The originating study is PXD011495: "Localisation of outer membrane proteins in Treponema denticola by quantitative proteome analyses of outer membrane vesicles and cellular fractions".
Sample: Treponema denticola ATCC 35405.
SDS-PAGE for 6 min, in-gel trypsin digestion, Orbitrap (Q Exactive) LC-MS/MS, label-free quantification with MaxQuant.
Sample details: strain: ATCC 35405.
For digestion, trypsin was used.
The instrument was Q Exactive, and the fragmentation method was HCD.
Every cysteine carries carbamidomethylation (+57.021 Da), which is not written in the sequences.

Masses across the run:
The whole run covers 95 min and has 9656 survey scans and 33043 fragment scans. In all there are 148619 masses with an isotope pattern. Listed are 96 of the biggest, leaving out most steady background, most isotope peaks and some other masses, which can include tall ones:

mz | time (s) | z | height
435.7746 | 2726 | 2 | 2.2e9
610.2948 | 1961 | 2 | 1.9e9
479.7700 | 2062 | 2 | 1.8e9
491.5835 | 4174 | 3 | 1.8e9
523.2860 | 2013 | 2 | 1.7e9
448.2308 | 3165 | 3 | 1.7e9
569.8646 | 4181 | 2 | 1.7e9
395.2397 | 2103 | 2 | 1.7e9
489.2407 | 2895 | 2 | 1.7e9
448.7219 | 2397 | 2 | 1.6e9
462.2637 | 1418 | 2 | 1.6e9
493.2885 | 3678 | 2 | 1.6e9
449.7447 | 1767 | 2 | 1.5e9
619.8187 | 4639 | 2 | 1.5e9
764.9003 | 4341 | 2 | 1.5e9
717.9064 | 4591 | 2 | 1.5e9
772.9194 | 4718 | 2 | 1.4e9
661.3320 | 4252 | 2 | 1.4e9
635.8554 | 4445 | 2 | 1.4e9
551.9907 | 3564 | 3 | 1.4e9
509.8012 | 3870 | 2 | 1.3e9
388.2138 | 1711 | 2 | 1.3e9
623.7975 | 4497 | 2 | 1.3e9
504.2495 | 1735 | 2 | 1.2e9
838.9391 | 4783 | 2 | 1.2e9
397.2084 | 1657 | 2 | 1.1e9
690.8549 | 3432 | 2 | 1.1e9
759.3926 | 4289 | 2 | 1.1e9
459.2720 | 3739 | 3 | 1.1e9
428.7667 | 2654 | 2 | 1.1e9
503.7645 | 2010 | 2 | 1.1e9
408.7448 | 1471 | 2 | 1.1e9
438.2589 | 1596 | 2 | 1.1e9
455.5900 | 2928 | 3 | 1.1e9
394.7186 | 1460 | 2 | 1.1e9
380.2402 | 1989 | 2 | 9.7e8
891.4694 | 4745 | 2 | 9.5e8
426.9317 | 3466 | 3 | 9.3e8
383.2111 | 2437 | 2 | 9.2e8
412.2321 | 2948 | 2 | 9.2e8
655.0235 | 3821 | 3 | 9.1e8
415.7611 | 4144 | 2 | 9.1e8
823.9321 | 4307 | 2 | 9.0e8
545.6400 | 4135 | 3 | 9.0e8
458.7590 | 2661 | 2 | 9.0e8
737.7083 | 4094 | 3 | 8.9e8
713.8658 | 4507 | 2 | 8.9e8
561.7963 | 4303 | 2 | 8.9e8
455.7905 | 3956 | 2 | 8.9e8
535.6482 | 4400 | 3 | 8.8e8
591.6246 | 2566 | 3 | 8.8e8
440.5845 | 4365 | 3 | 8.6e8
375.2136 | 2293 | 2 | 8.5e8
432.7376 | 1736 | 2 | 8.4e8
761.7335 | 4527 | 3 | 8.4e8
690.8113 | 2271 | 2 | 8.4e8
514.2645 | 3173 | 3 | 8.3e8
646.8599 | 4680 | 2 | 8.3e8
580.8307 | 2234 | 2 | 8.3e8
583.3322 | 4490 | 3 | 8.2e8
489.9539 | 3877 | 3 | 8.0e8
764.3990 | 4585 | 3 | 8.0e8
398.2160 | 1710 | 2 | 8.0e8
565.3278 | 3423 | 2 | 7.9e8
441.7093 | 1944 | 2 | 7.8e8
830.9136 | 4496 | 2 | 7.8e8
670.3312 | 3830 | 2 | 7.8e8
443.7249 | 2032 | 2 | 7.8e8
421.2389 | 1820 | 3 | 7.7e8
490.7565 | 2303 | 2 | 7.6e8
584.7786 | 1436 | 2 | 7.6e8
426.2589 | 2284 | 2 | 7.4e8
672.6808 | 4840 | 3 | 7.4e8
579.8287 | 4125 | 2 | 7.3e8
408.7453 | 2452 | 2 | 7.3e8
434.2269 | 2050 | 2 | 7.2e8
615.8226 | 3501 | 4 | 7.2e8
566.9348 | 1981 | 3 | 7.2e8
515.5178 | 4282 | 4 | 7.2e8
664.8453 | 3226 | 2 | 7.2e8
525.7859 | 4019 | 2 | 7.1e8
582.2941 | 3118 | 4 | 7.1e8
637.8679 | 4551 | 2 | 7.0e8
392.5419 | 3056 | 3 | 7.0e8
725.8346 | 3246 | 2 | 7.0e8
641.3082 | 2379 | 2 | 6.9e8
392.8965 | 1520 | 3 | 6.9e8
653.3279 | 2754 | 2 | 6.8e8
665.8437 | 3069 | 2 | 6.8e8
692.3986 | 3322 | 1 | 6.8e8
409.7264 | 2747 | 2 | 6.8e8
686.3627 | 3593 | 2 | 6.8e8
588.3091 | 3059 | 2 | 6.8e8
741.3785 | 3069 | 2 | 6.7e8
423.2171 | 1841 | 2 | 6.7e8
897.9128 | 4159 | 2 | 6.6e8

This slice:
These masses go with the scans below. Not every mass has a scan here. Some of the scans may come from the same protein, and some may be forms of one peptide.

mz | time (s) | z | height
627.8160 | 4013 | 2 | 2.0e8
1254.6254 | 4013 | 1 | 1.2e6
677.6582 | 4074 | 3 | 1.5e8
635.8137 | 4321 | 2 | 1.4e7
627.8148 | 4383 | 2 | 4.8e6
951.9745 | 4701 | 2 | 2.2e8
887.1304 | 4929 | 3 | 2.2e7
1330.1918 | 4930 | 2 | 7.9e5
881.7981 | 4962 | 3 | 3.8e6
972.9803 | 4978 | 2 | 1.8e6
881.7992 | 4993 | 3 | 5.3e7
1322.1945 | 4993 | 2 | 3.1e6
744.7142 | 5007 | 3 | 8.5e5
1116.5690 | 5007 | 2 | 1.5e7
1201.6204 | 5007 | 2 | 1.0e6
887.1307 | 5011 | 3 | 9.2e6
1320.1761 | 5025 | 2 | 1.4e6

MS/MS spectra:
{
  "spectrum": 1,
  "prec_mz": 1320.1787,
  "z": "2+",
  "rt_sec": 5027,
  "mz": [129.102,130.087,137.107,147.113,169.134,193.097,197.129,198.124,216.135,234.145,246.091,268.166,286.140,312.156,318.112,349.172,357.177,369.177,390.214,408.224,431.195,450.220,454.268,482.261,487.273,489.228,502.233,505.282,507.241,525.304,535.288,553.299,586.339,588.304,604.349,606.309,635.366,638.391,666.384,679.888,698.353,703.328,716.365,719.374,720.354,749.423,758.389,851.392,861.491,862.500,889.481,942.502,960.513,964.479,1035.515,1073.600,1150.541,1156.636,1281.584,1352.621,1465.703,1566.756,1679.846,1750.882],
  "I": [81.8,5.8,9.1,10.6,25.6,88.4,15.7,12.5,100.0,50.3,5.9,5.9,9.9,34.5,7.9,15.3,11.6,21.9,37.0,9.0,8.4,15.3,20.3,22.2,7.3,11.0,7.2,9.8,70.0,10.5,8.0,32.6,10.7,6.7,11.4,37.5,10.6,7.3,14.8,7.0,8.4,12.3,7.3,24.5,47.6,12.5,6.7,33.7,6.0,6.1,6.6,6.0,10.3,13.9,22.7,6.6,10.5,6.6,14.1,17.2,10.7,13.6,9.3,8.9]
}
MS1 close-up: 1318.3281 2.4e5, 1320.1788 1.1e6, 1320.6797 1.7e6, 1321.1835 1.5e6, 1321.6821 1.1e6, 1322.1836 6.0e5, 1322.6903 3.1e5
Interpretation: none found

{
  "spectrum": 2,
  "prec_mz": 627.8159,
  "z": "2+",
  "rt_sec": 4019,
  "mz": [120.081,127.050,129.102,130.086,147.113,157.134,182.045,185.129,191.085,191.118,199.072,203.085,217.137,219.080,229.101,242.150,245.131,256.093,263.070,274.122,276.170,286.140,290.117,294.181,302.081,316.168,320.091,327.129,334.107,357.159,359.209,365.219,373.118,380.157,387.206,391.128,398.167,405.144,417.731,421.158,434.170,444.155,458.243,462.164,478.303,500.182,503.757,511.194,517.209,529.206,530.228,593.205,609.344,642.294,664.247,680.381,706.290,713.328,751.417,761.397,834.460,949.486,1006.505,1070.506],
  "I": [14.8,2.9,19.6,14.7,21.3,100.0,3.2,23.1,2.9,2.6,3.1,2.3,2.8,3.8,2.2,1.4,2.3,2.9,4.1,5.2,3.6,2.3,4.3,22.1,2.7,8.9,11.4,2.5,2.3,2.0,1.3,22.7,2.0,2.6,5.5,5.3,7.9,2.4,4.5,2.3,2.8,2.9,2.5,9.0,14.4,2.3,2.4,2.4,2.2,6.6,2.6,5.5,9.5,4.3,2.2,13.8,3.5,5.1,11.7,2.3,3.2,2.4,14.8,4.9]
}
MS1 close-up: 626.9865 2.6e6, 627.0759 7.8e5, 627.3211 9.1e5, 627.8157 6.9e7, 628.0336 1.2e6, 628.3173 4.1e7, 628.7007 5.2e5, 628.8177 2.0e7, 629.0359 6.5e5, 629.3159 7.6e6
Interpretation: AIGDM[Oxidation]AAMIAFK (very strong, 99%)
Assigned peaks: Imm-F 120.081, y1-H2O 129.102, y1-NH3 130.086, y1 147.113, a2 157.134, b2 185.129, int M[Oxidation]A-CO 191.085, int AM 203.085, int MI-CO 217.137, int M[Oxidation]A 219.080, b3 242.150, int MI 245.131, int DM[Oxidation] 263.070, int AAM 274.122, y2-H2O 276.170, int IGD 286.140, int M[Oxidation]AA 290.117, y2 294.181, int AMI 316.168, int GDM[Oxidation] 320.091, int DM[Oxidation]A 334.107, y3 365.219, int AAMI 387.206, int GDM[Oxidation]A 391.128, int DM[Oxidation]AA 405.144, int M[Oxidation]AAM 421.158, y4 478.303, y5 609.344, y6 680.381, b8-CH4SO 713.328, y7 751.417, y8-CH4SO 834.460, y9-CH4SO 949.486, y10-CH4SO 1006.505, y10 1070.506

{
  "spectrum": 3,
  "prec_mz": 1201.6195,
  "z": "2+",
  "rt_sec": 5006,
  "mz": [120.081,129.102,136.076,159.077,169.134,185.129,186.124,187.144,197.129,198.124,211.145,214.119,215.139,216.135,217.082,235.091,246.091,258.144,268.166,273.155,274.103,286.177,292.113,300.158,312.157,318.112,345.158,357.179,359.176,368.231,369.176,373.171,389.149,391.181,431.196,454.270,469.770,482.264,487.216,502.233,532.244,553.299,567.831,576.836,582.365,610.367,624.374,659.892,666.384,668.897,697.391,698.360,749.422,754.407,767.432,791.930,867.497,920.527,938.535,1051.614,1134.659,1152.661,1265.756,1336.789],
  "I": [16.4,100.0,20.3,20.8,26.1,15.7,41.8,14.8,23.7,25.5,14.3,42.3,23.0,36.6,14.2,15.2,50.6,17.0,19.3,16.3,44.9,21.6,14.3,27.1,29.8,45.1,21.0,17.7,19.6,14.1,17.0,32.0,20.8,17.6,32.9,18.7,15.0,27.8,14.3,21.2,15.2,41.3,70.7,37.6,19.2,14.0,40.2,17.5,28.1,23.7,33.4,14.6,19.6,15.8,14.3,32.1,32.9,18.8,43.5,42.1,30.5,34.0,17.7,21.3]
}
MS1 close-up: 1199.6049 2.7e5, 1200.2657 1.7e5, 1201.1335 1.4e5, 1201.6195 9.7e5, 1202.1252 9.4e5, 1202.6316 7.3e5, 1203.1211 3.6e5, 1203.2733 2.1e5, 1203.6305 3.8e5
Interpretation: LGSKPVDGLALTLAMDALMNVGTD (very strong, 99%)
Assigned peaks: int GT 159.077, int PV-CO 169.134, int LA 185.129, int NV-CO 186.124, int LT-CO 187.144, int PV 197.129, int SK-H2O 198.124, int NV 214.119, int LT 215.139, int SK 216.135, y2-H2O 217.082, y2 235.091, int MN 246.091, b3 258.144, int ALT-H2O 268.166, int GSK 273.155, y3-H2O 274.103, int ALT 286.177, y3 292.113, int DAL 300.158, int PVD 312.157, int AMD 318.112, int MNV 345.158, int DGLA 357.179, int LMN 359.176, b4-H2O 368.231, int PVDG 369.176, y4-H2O 373.171, int AMDA 389.149, y4 391.181, int LAMD 431.196, int PVDGL 482.264, y5-H2O 487.216, int PVDGLA 553.299, b12-H2O++ 567.831, b12++ 576.836, b6 582.365, b13-H2O++ 624.374, b14-H2O++ 659.892, b14++ 668.897, b7 697.391, b8 754.407, b16++ 791.930, b9 867.497, b10-H2O 920.527, b10 938.535, b11 1051.614, b12-H2O 1134.659, b12 1152.661, b13 1265.756, b14 1336.789

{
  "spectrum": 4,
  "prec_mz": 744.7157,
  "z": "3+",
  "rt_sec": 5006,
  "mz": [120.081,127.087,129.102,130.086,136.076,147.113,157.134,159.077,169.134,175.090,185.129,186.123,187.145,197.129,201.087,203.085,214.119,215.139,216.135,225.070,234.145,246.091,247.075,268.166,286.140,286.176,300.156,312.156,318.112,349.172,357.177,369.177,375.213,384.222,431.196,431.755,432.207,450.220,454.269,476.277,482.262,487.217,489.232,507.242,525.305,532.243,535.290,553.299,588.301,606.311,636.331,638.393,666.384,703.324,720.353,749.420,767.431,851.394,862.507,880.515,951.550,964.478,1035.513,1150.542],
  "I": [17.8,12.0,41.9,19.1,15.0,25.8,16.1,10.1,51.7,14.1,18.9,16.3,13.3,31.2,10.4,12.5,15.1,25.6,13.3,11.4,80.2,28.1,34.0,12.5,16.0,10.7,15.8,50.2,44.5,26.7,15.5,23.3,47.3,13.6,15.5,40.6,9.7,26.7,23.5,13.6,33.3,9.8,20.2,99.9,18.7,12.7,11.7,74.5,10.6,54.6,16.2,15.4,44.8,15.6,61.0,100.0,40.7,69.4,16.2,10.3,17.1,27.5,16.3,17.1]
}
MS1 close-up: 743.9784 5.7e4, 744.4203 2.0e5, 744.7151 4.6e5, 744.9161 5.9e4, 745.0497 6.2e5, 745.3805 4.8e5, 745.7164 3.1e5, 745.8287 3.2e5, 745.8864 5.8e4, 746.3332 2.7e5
Interpretation: PVDGLALTLAMDALMNVGTDSK (very strong, 99%)
Assigned peaks: y1-H2O 129.102, y1-NH3 130.086, y1 147.113, int LA-CO 157.134, int GT 159.077, a2 169.134, y3++ 175.090, int LA 185.129, int NV-CO 186.123, int LT-CO 187.145, b2 197.129, int AM 203.085, int NV 214.119, int LT 215.139, y2-H2O 216.135, y2 234.145, int MN 246.091, int MD 247.075, int ALT-H2O 268.166, int DGL 286.140, int ALT 286.176, int DAL 300.156, b3 312.156, int AMD 318.112, y3 349.172, int DGLA 357.177, b4 369.177, int LAMD 431.196, y4-H2O 432.207, y4 450.220, a5 454.269, b5 482.262, y5-H2O 489.232, y5 507.242, a6 525.305, b6-H2O 535.290, b6 553.299, y6-H2O 588.301, y6 606.311, b7 666.384, y7-NH3 703.324, y7 720.353, b8-H2O 749.420, b8 767.431, y8 851.394, b9-H2O 862.507, b9 880.515, b10 951.550, y9 964.478, y10 1035.513, y11 1150.542

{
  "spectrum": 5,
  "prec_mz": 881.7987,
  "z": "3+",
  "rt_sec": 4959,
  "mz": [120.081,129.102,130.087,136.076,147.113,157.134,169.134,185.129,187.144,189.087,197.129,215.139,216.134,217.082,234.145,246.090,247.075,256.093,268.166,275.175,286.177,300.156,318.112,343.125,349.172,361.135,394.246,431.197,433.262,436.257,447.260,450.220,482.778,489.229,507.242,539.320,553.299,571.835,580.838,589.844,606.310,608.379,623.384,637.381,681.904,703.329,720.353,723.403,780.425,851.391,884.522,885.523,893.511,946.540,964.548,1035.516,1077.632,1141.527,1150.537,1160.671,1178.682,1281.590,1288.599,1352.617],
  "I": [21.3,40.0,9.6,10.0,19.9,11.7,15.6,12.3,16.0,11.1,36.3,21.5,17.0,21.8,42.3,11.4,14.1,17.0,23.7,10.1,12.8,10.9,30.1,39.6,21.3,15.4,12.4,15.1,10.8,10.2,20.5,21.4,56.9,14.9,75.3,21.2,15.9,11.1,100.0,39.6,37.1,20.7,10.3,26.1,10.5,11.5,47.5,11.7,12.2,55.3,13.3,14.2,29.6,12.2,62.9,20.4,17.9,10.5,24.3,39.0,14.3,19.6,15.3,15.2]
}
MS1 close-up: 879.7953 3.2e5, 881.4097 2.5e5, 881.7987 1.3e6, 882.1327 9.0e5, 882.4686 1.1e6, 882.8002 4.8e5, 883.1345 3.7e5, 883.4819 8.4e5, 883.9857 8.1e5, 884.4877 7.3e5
Relative to scan 4, the neutral mass is about 411.25 Da heavier. Shared peaks include that scan's y3, y4, y5, y6, y7, y8, y10 and y11. Shifted by that mass: that scan's b2 to 608.379 (b6 here), b3 to 723.403 (b7 here), b4 to 780.425 (b8 here), b5 to 893.511 (b9 here), b6 to 964.548 (b10 here).
Interpretation: [Delta:H(2)C(2)]-LGSKPVDGLALTLAMDALMNVGTDSK (strong, 85%)
Assigned peaks: y1-H2O 129.102, y1-NH3 130.087, y1 147.113, int LA-CO 157.134, a2 169.134, int LA 185.129, int LT-CO 187.144, int TD-CO 189.087, b2 197.129, int LT 215.139, y2-H2O 216.134, int TD 217.082, y2 234.145, int MN 246.090, int MD 247.075, int ALT-H2O 268.166, int ALT 286.177, int DAL 300.156, int AMD 318.112, y3 349.172, int GTDS 361.135, b4-H2O 394.246, int LAMD 431.197, b9++ 447.260, y4 450.220, b10++ 482.778, y5-H2O 489.229, y5 507.242, b11++ 539.320, int PVDGLA 553.299, b12-H2O++ 580.838, b12++ 589.844, y6 606.310, b6 608.379, b13-H2O++ 637.381, b14++ 681.904, y7-NH3 703.329, y7 720.353, b7 723.403, b8 780.425, y8 851.391, b9 893.511, b10-H2O 946.540, b10 964.548, y10 1035.516, b11 1077.632, y11 1150.537, b12-H2O 1160.671, b12 1178.682, y12 1281.590, y13 1352.617

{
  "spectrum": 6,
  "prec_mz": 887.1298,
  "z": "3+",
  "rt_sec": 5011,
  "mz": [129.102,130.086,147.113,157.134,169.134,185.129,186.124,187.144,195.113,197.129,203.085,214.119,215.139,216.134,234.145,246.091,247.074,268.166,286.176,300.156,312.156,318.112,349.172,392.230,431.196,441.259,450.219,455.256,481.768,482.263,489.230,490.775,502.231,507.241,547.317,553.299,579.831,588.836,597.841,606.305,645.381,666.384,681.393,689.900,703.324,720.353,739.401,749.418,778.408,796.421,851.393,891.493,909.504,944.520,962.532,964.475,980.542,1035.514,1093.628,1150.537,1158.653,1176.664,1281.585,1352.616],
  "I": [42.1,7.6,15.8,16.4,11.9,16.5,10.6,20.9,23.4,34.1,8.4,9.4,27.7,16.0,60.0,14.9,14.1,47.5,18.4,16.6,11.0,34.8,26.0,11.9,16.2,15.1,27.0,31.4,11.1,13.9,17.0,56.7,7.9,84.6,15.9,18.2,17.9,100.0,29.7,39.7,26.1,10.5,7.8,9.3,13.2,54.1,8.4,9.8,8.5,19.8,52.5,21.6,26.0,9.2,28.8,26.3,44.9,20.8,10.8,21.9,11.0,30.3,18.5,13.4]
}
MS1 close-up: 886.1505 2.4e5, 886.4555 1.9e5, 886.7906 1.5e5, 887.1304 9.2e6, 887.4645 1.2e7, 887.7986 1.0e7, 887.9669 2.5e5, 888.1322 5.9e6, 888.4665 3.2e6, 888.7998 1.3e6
Relative to scan 5, the neutral mass is about 15.99 Da heavier. Recurring here: that scan's y5, y6, y7, y8, y10, y11, y12 and y13. Moved by the same mass, divided by the ion's charge: that scan's b7 to 739.401, b8 to 796.421, b9 to 909.504, b9++ to 455.256, b10 to 980.542.
Interpretation: [Acetyl]-LGSKPVDGLALTLAMDALMNVGTDSK (strong, 85%)
Assigned peaks: y1-H2O 129.102, y1-NH3 130.086, y1 147.113, int PV-CO 169.134, a2 185.129, int NV-CO 186.124, int LT-CO 187.144, b2-H2O 195.113, int PV 197.129, int AM 203.085, int NV 214.119, int LT 215.139, y2-H2O 216.134, y2 234.145, int MN 246.091, int MD 247.074, int ALT-H2O 268.166, int ALT 286.176, b3 300.156, int PVD 312.156, int AMD 318.112, y3 349.172, int LAMD 431.196, y4 450.219, b9++ 455.256, b10-H2O++ 481.768, b10-NH3++ 482.263, y5-H2O 489.230, b10++ 490.775, y5 507.241, b11++ 547.317, int PVDGLA 553.299, b12-H2O++ 588.836, b12++ 597.841, y6 606.305, b13-H2O++ 645.381, b14-NH3++ 681.393, b14++ 689.900, y7-NH3 703.324, y7 720.353, b7 739.401, b8-H2O 778.408, b8 796.421, y8 851.393, b9-H2O 891.493, b9 909.504, b10-H2O 962.532, y9 964.475, b10 980.542, y10 1035.514, b11 1093.628, y11 1150.537, b12-H2O 1176.664, y12 1281.585, y13 1352.616

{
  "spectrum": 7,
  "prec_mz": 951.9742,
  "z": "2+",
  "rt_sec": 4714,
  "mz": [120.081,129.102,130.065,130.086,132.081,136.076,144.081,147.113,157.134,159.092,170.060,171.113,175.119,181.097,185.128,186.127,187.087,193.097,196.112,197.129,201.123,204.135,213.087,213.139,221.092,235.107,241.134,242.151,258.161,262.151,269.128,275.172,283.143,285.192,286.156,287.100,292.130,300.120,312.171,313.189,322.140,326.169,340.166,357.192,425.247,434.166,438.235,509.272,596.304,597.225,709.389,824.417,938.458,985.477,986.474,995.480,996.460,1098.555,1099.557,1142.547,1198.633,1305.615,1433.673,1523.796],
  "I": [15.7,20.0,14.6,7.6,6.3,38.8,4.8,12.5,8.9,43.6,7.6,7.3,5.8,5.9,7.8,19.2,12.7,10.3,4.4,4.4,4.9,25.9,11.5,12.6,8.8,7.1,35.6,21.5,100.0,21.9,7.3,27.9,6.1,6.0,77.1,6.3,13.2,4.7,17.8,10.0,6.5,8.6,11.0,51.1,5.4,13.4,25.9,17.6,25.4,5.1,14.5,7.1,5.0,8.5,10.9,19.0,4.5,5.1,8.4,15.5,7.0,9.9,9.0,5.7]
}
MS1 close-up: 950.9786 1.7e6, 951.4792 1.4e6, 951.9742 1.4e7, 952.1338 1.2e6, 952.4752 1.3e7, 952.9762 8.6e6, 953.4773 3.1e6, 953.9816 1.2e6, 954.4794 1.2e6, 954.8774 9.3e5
Interpretation: WVALGAYFGNDLSAYAGK (very strong, 99%)
Assigned peaks: Imm-F 120.081, y1-H2O 129.102, y1-NH3 130.086, Imm-Y 136.076, y1 147.113, int AL-CO 157.134, Imm-W 159.092, int VA 171.113, int AL 185.128, int LS 201.123, y2 204.135, int AY 235.107, int ALG 242.151, a2 258.161, y3 275.172, b2 286.156, int GND 287.100, int GAY 292.130, int ALGA 313.189, int SAY 322.140, b3 357.192, int FGND 434.166, y4 438.235, y5 509.272, y6 596.304, y7 709.389, y8 824.417, y9 938.458, y10 995.480, y11 1142.547, y12 1305.615, y14 1433.673

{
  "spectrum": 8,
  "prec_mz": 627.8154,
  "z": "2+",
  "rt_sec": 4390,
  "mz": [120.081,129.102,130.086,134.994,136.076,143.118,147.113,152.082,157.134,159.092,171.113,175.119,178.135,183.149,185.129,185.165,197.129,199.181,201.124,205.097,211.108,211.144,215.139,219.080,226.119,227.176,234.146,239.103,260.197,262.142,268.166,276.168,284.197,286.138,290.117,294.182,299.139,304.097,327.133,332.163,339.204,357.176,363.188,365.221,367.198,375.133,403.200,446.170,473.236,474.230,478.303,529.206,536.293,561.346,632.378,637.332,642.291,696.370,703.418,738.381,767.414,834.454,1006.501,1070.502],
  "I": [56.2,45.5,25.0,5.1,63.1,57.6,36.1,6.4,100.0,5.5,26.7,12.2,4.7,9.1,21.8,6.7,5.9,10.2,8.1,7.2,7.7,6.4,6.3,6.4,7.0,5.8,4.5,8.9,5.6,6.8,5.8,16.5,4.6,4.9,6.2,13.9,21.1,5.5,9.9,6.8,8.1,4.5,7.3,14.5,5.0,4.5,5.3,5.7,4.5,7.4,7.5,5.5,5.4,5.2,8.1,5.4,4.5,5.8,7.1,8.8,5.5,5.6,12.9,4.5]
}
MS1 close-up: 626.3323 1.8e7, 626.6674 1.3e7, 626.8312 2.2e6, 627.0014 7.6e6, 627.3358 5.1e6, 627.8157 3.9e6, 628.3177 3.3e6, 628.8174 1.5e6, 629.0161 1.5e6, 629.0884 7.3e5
Same precursor as scan 2, but 6 min later. A modification may sit on another residue here, which would move the fragments between the two sites. The peaks in common include that scan's b2, y1, y2, y3, y4 and y10.
Interpretation: AIGDMAAM[Oxidation]IAFK (very strong, 98%)
Assigned peaks: Imm-F 120.081, y1-H2O 129.102, y1-NH3 130.086, y1 147.113, a2 157.134, b2 185.129, int IGD 286.138, int AAM[Oxidation] 290.117, y2 294.182, int GDM 304.097, int AM[Oxidation]I 332.163, b4 357.176, y3 365.221, int GDMA 375.133, int AAM[Oxidation]I 403.200, y4 478.303, y6-CH4SO 632.378, y6 696.370, y7-CH4SO 703.418, y7 767.414, y8-CH4SO 834.454, y10-CH4SO 1006.501, y10 1070.502

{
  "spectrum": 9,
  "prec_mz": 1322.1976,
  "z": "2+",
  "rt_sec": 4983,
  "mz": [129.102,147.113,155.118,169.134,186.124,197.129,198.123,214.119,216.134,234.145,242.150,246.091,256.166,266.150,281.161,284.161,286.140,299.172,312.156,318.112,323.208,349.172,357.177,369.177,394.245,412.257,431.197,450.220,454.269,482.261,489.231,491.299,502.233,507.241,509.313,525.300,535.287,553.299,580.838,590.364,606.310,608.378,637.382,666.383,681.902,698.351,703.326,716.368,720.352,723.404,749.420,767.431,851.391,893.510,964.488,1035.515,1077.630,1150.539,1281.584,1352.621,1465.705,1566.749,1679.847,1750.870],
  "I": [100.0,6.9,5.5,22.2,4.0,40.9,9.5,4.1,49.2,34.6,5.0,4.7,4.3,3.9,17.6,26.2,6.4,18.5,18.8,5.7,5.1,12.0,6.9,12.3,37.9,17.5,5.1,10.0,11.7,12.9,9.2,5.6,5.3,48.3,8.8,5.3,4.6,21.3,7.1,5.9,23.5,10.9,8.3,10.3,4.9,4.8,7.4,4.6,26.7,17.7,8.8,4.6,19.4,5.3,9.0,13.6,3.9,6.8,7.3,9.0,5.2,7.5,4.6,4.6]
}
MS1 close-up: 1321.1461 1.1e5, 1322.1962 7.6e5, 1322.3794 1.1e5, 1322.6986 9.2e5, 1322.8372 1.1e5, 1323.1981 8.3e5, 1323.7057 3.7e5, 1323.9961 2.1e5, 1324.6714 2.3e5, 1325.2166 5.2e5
Same neutral mass as scan 5, at another charge and at about the same time. The peaks in common include scan 5's y5, y6, y7, y8, y10, y11, y12 and y13.
Interpretation: [Delta:H(2)C(2)]-LGSKPVDGLALTLAMDALMNVGTDSK (strong, 90%)
Assigned peaks: y1-H2O 129.102, y1 147.113, a2 169.134, int NV-CO 186.124, b2 197.129, int NV 214.119, y2-H2O 216.134, y2 234.145, int GLA 242.150, int MN 246.091, a3 256.166, b3-H2O 266.150, b3 284.161, int DGL 286.140, int PVD 312.156, int AMD 318.112, y3 349.172, int DGLA 357.177, int PVDG 369.177, b4-H2O 394.245, b4 412.257, int LAMD 431.197, y4 450.220, int PVDGL 482.261, y5-H2O 489.231, b5-H2O 491.299, y5 507.241, b5 509.313, int PVDGLA 553.299, b6-H2O 590.364, y6 606.310, b6 608.378, b13-H2O++ 637.382, b14++ 681.902, y7-NH3 703.326, y7 720.352, b7 723.404, y8 851.391, b9 893.510, y10 1035.515, b11 1077.630, y11 1150.539, y12 1281.584, y13 1352.621, y14 1465.705, y15 1566.749, y16 1679.847, y17 1750.870

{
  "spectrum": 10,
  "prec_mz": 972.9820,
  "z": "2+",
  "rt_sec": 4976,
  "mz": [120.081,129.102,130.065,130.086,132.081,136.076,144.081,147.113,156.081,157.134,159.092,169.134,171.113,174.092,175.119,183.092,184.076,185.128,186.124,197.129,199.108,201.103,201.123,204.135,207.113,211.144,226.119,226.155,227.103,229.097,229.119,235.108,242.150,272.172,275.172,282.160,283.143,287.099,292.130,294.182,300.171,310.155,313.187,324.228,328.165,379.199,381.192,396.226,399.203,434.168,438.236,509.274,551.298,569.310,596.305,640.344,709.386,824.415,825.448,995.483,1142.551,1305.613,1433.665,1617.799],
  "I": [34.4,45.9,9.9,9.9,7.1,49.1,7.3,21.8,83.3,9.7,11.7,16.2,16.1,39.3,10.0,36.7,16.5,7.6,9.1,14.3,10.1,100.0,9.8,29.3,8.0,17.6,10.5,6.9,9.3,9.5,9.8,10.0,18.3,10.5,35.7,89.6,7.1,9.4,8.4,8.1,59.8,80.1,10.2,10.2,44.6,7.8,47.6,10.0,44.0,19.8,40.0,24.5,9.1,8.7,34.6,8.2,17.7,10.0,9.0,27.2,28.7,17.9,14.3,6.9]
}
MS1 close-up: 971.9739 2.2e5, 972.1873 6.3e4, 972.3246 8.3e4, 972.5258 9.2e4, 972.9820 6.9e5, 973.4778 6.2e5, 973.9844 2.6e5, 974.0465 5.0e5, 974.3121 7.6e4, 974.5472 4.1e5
Relative to scan 7, this peptide measures about 42.02 Da heavier. Recurring here: that scan's y5, y6, y7, y8, y10, y11, y12 and y14. Moved by the same mass: scan 7's b2 to 328.165, b3 to 399.203.
Interpretation: [Acetyl]-WVALGAYFGNDLSAYAGK (strong, 90%)
Assigned peaks: Imm-F 120.081, y1-H2O 129.102, y1-NH3 130.086, Imm-Y 136.076, y1 147.113, int AL-CO 157.134, Imm-W 159.092, int VA 171.113, int AL 185.128, y2-H2O 186.124, a1 201.103, int LS 201.123, y2 204.135, int AY-CO 207.113, b1 229.097, int DL 229.119, int AY 235.108, int ALG 242.150, y3 275.172, int GND 287.099, int GAY 292.130, a2 300.171, b2-H2O 310.155, int ALGA 313.187, b2 328.165, b3-H2O 381.192, b3 399.203, int FGND 434.168, y4 438.236, y5 509.274, b5-H2O 551.298, b5 569.310, y6 596.305, b6 640.344, y7 709.386, y8 824.415, y10 995.483, y11 1142.551, y12 1305.613, y14 1433.665, y16 1617.799

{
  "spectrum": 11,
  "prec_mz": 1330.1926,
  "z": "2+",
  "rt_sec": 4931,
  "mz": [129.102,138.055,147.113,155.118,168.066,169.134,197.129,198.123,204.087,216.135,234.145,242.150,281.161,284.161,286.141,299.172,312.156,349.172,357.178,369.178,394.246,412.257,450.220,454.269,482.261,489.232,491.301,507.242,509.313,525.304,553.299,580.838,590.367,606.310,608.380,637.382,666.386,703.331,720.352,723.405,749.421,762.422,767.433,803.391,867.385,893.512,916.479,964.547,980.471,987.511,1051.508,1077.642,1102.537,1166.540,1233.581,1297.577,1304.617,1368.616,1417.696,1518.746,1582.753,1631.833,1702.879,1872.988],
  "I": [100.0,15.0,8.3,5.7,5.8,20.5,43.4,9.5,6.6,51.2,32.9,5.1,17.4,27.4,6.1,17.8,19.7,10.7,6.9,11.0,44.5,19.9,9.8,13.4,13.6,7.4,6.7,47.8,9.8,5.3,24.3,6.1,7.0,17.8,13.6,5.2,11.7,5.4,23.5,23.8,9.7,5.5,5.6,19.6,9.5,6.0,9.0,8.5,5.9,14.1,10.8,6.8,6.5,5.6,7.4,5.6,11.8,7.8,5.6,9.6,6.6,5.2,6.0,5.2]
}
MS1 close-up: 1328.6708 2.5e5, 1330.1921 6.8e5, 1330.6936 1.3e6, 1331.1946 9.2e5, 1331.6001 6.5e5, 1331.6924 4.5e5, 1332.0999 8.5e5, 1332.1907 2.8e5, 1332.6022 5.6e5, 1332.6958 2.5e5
Against scan 9, this peptide measures about 15.99 Da heavier. Shared peaks include scan 9's b11, y1, y2, y3, y4, y5, y6 and y7. Moved by the same mass: that scan's y8 to 867.385, y10 to 1051.508, y11 to 1166.540, y12 to 1297.577, y13 to 1368.616.
Interpretation: [Delta:H(2)C(2)]-LGSKPVDGLALTLAMDALM[Oxidation]NVGTDSK (strong, 90%)
Assigned peaks: y1-H2O 129.102, y1 147.113, a2 169.134, b2 197.129, y2-H2O 216.135, y2 234.145, int GLA 242.150, b3 284.161, int DGL 286.141, int PVD 312.156, y3 349.172, int DGLA 357.178, int PVDG 369.178, b4-H2O 394.246, b4 412.257, y4 450.220, int PVDGL 482.261, y5-H2O 489.232, b5-H2O 491.301, y5 507.242, b5 509.313, int PVDGLA 553.299, b6-H2O 590.367, y6 606.310, b6 608.380, b13-H2O++ 637.382, y7-NH3 703.331, y7 720.352, b7 723.405, b8-H2O 762.422, y8-CH4SO 803.391, y8 867.385, b9 893.512, y9-CH4SO 916.479, b10 964.547, y9 980.471, y10-CH4SO 987.511, y10 1051.508, b11 1077.642, y11-CH4SO 1102.537, y11 1166.540, y12-CH4SO 1233.581, y12 1297.577, y13-CH4SO 1304.617, y13 1368.616, y14-CH4SO 1417.696, y15-CH4SO 1518.746, y15 1582.753, y16-CH4SO 1631.833, y17-CH4SO 1702.879, y19-CH4SO 1872.988

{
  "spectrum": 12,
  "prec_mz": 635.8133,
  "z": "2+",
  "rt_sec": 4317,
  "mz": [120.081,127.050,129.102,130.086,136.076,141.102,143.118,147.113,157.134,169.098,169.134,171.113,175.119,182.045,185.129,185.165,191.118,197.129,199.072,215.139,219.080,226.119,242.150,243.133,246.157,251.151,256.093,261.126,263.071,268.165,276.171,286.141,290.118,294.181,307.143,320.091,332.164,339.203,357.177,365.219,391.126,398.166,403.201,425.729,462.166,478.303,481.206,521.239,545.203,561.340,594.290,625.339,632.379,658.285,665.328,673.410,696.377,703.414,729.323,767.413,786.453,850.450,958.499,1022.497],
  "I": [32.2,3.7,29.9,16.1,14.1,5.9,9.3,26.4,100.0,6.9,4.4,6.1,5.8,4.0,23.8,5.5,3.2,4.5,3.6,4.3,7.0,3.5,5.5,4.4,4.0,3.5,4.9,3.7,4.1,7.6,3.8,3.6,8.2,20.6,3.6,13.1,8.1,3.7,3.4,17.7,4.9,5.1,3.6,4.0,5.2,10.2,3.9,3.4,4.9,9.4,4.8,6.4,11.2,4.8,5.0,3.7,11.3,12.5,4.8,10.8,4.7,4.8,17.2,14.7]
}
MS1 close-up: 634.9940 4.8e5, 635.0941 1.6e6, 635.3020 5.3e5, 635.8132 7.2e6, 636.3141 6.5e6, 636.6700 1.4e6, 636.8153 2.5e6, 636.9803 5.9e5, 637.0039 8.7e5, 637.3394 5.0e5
Relative to scan 2, the neutral mass is about 15.99 Da heavier. Recurring here: scan 2's b2, b3, y1, y2, y3 and y4. Shifted by that mass: that scan's y5 to 625.339, y6 to 696.377, y7 to 767.413.
Interpretation: AIGDM[Oxidation]AAM[Oxidation]IAFK (very strong, 99%)
Assigned peaks: Imm-F 120.081, y1-H2O 129.102, y1-NH3 130.086, int IG-CO 143.118, y1 147.113, a2 157.134, int IG 171.113, b2 185.129, int M[Oxidation]A 219.080, b3 242.150, int M[Oxidation]I 261.126, int DM[Oxidation] 263.071, y2-H2O 276.171, int IGD 286.141, int M[Oxidation]AA 290.118, y2 294.181, int GDM[Oxidation] 320.091, int AM[Oxidation]I 332.164, b4 357.177, y3 365.219, int GDM[Oxidation]A 391.126, int AAM[Oxidation]I 403.201, y4 478.303, y5-CH4SO 561.340, y5 625.339, y6-CH4SO 632.379, y6 696.377, y7-CH4SO 703.414, b8-CH4SO 729.323, y7 767.413, y8-CH4SO 850.450, y10-CH4SO 1022.497

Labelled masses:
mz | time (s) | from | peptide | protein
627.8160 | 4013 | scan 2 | AIGDM[Oxidation]AAMIAFK | Major outer sheath protein (F7IWF6)
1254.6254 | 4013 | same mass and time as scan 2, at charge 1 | AIGDM[Oxidation]AAMIAFK | Major outer sheath protein (F7IWF6)
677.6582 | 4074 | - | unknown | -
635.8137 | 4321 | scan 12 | AIGDM[Oxidation]AAM[Oxidation]IAFK | Major outer sheath protein (F7IWF6)
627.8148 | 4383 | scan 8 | AIGDMAAM[Oxidation]IAFK | Major outer sheath protein (F7IWF6)
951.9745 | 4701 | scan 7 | WVALGAYFGNDLSAYAGK | Major outer sheath protein (F7IWF6)
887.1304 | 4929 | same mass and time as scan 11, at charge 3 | [Delta:H(2)C(2)]-LGSKPVDGLALTLAMDALM[Oxidation]NVGTDSK | Major outer sheath protein (F7IWF6)
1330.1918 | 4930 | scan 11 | [Delta:H(2)C(2)]-LGSKPVDGLALTLAMDALM[Oxidation]NVGTDSK | Major outer sheath protein (F7IWF6)
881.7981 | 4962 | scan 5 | [Delta:H(2)C(2)]-LGSKPVDGLALTLAMDALMNVGTDSK | Major outer sheath protein (F7IWF6)
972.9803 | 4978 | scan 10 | [Acetyl]-WVALGAYFGNDLSAYAGK | Major outer sheath protein (F7IWF6)
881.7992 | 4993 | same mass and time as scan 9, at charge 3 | [Delta:H(2)C(2)]-LGSKPVDGLALTLAMDALMNVGTDSK | Major outer sheath protein (F7IWF6)
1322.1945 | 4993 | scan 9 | [Delta:H(2)C(2)]-LGSKPVDGLALTLAMDALMNVGTDSK | Major outer sheath protein (F7IWF6)
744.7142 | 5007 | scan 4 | PVDGLALTLAMDALMNVGTDSK | Major outer sheath protein (F7IWF6)
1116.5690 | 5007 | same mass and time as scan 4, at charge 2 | PVDGLALTLAMDALMNVGTDSK | Major outer sheath protein (F7IWF6)
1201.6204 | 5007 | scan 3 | LGSKPVDGLALTLAMDALMNVGTD | Major outer sheath protein (F7IWF6)
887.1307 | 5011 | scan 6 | [Acetyl]-LGSKPVDGLALTLAMDALMNVGTDSK | Major outer sheath protein (F7IWF6)
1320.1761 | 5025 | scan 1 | unknown | -

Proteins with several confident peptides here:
- Scans 2, 3, 4, 5, 6, 7, 8, 9, 10, 11 and 12: 5 peptides of Major outer sheath protein (TDE_0405, F7IWF6). These scans cover residues 332-357, 370-387 and 393-404 of its 543 residues.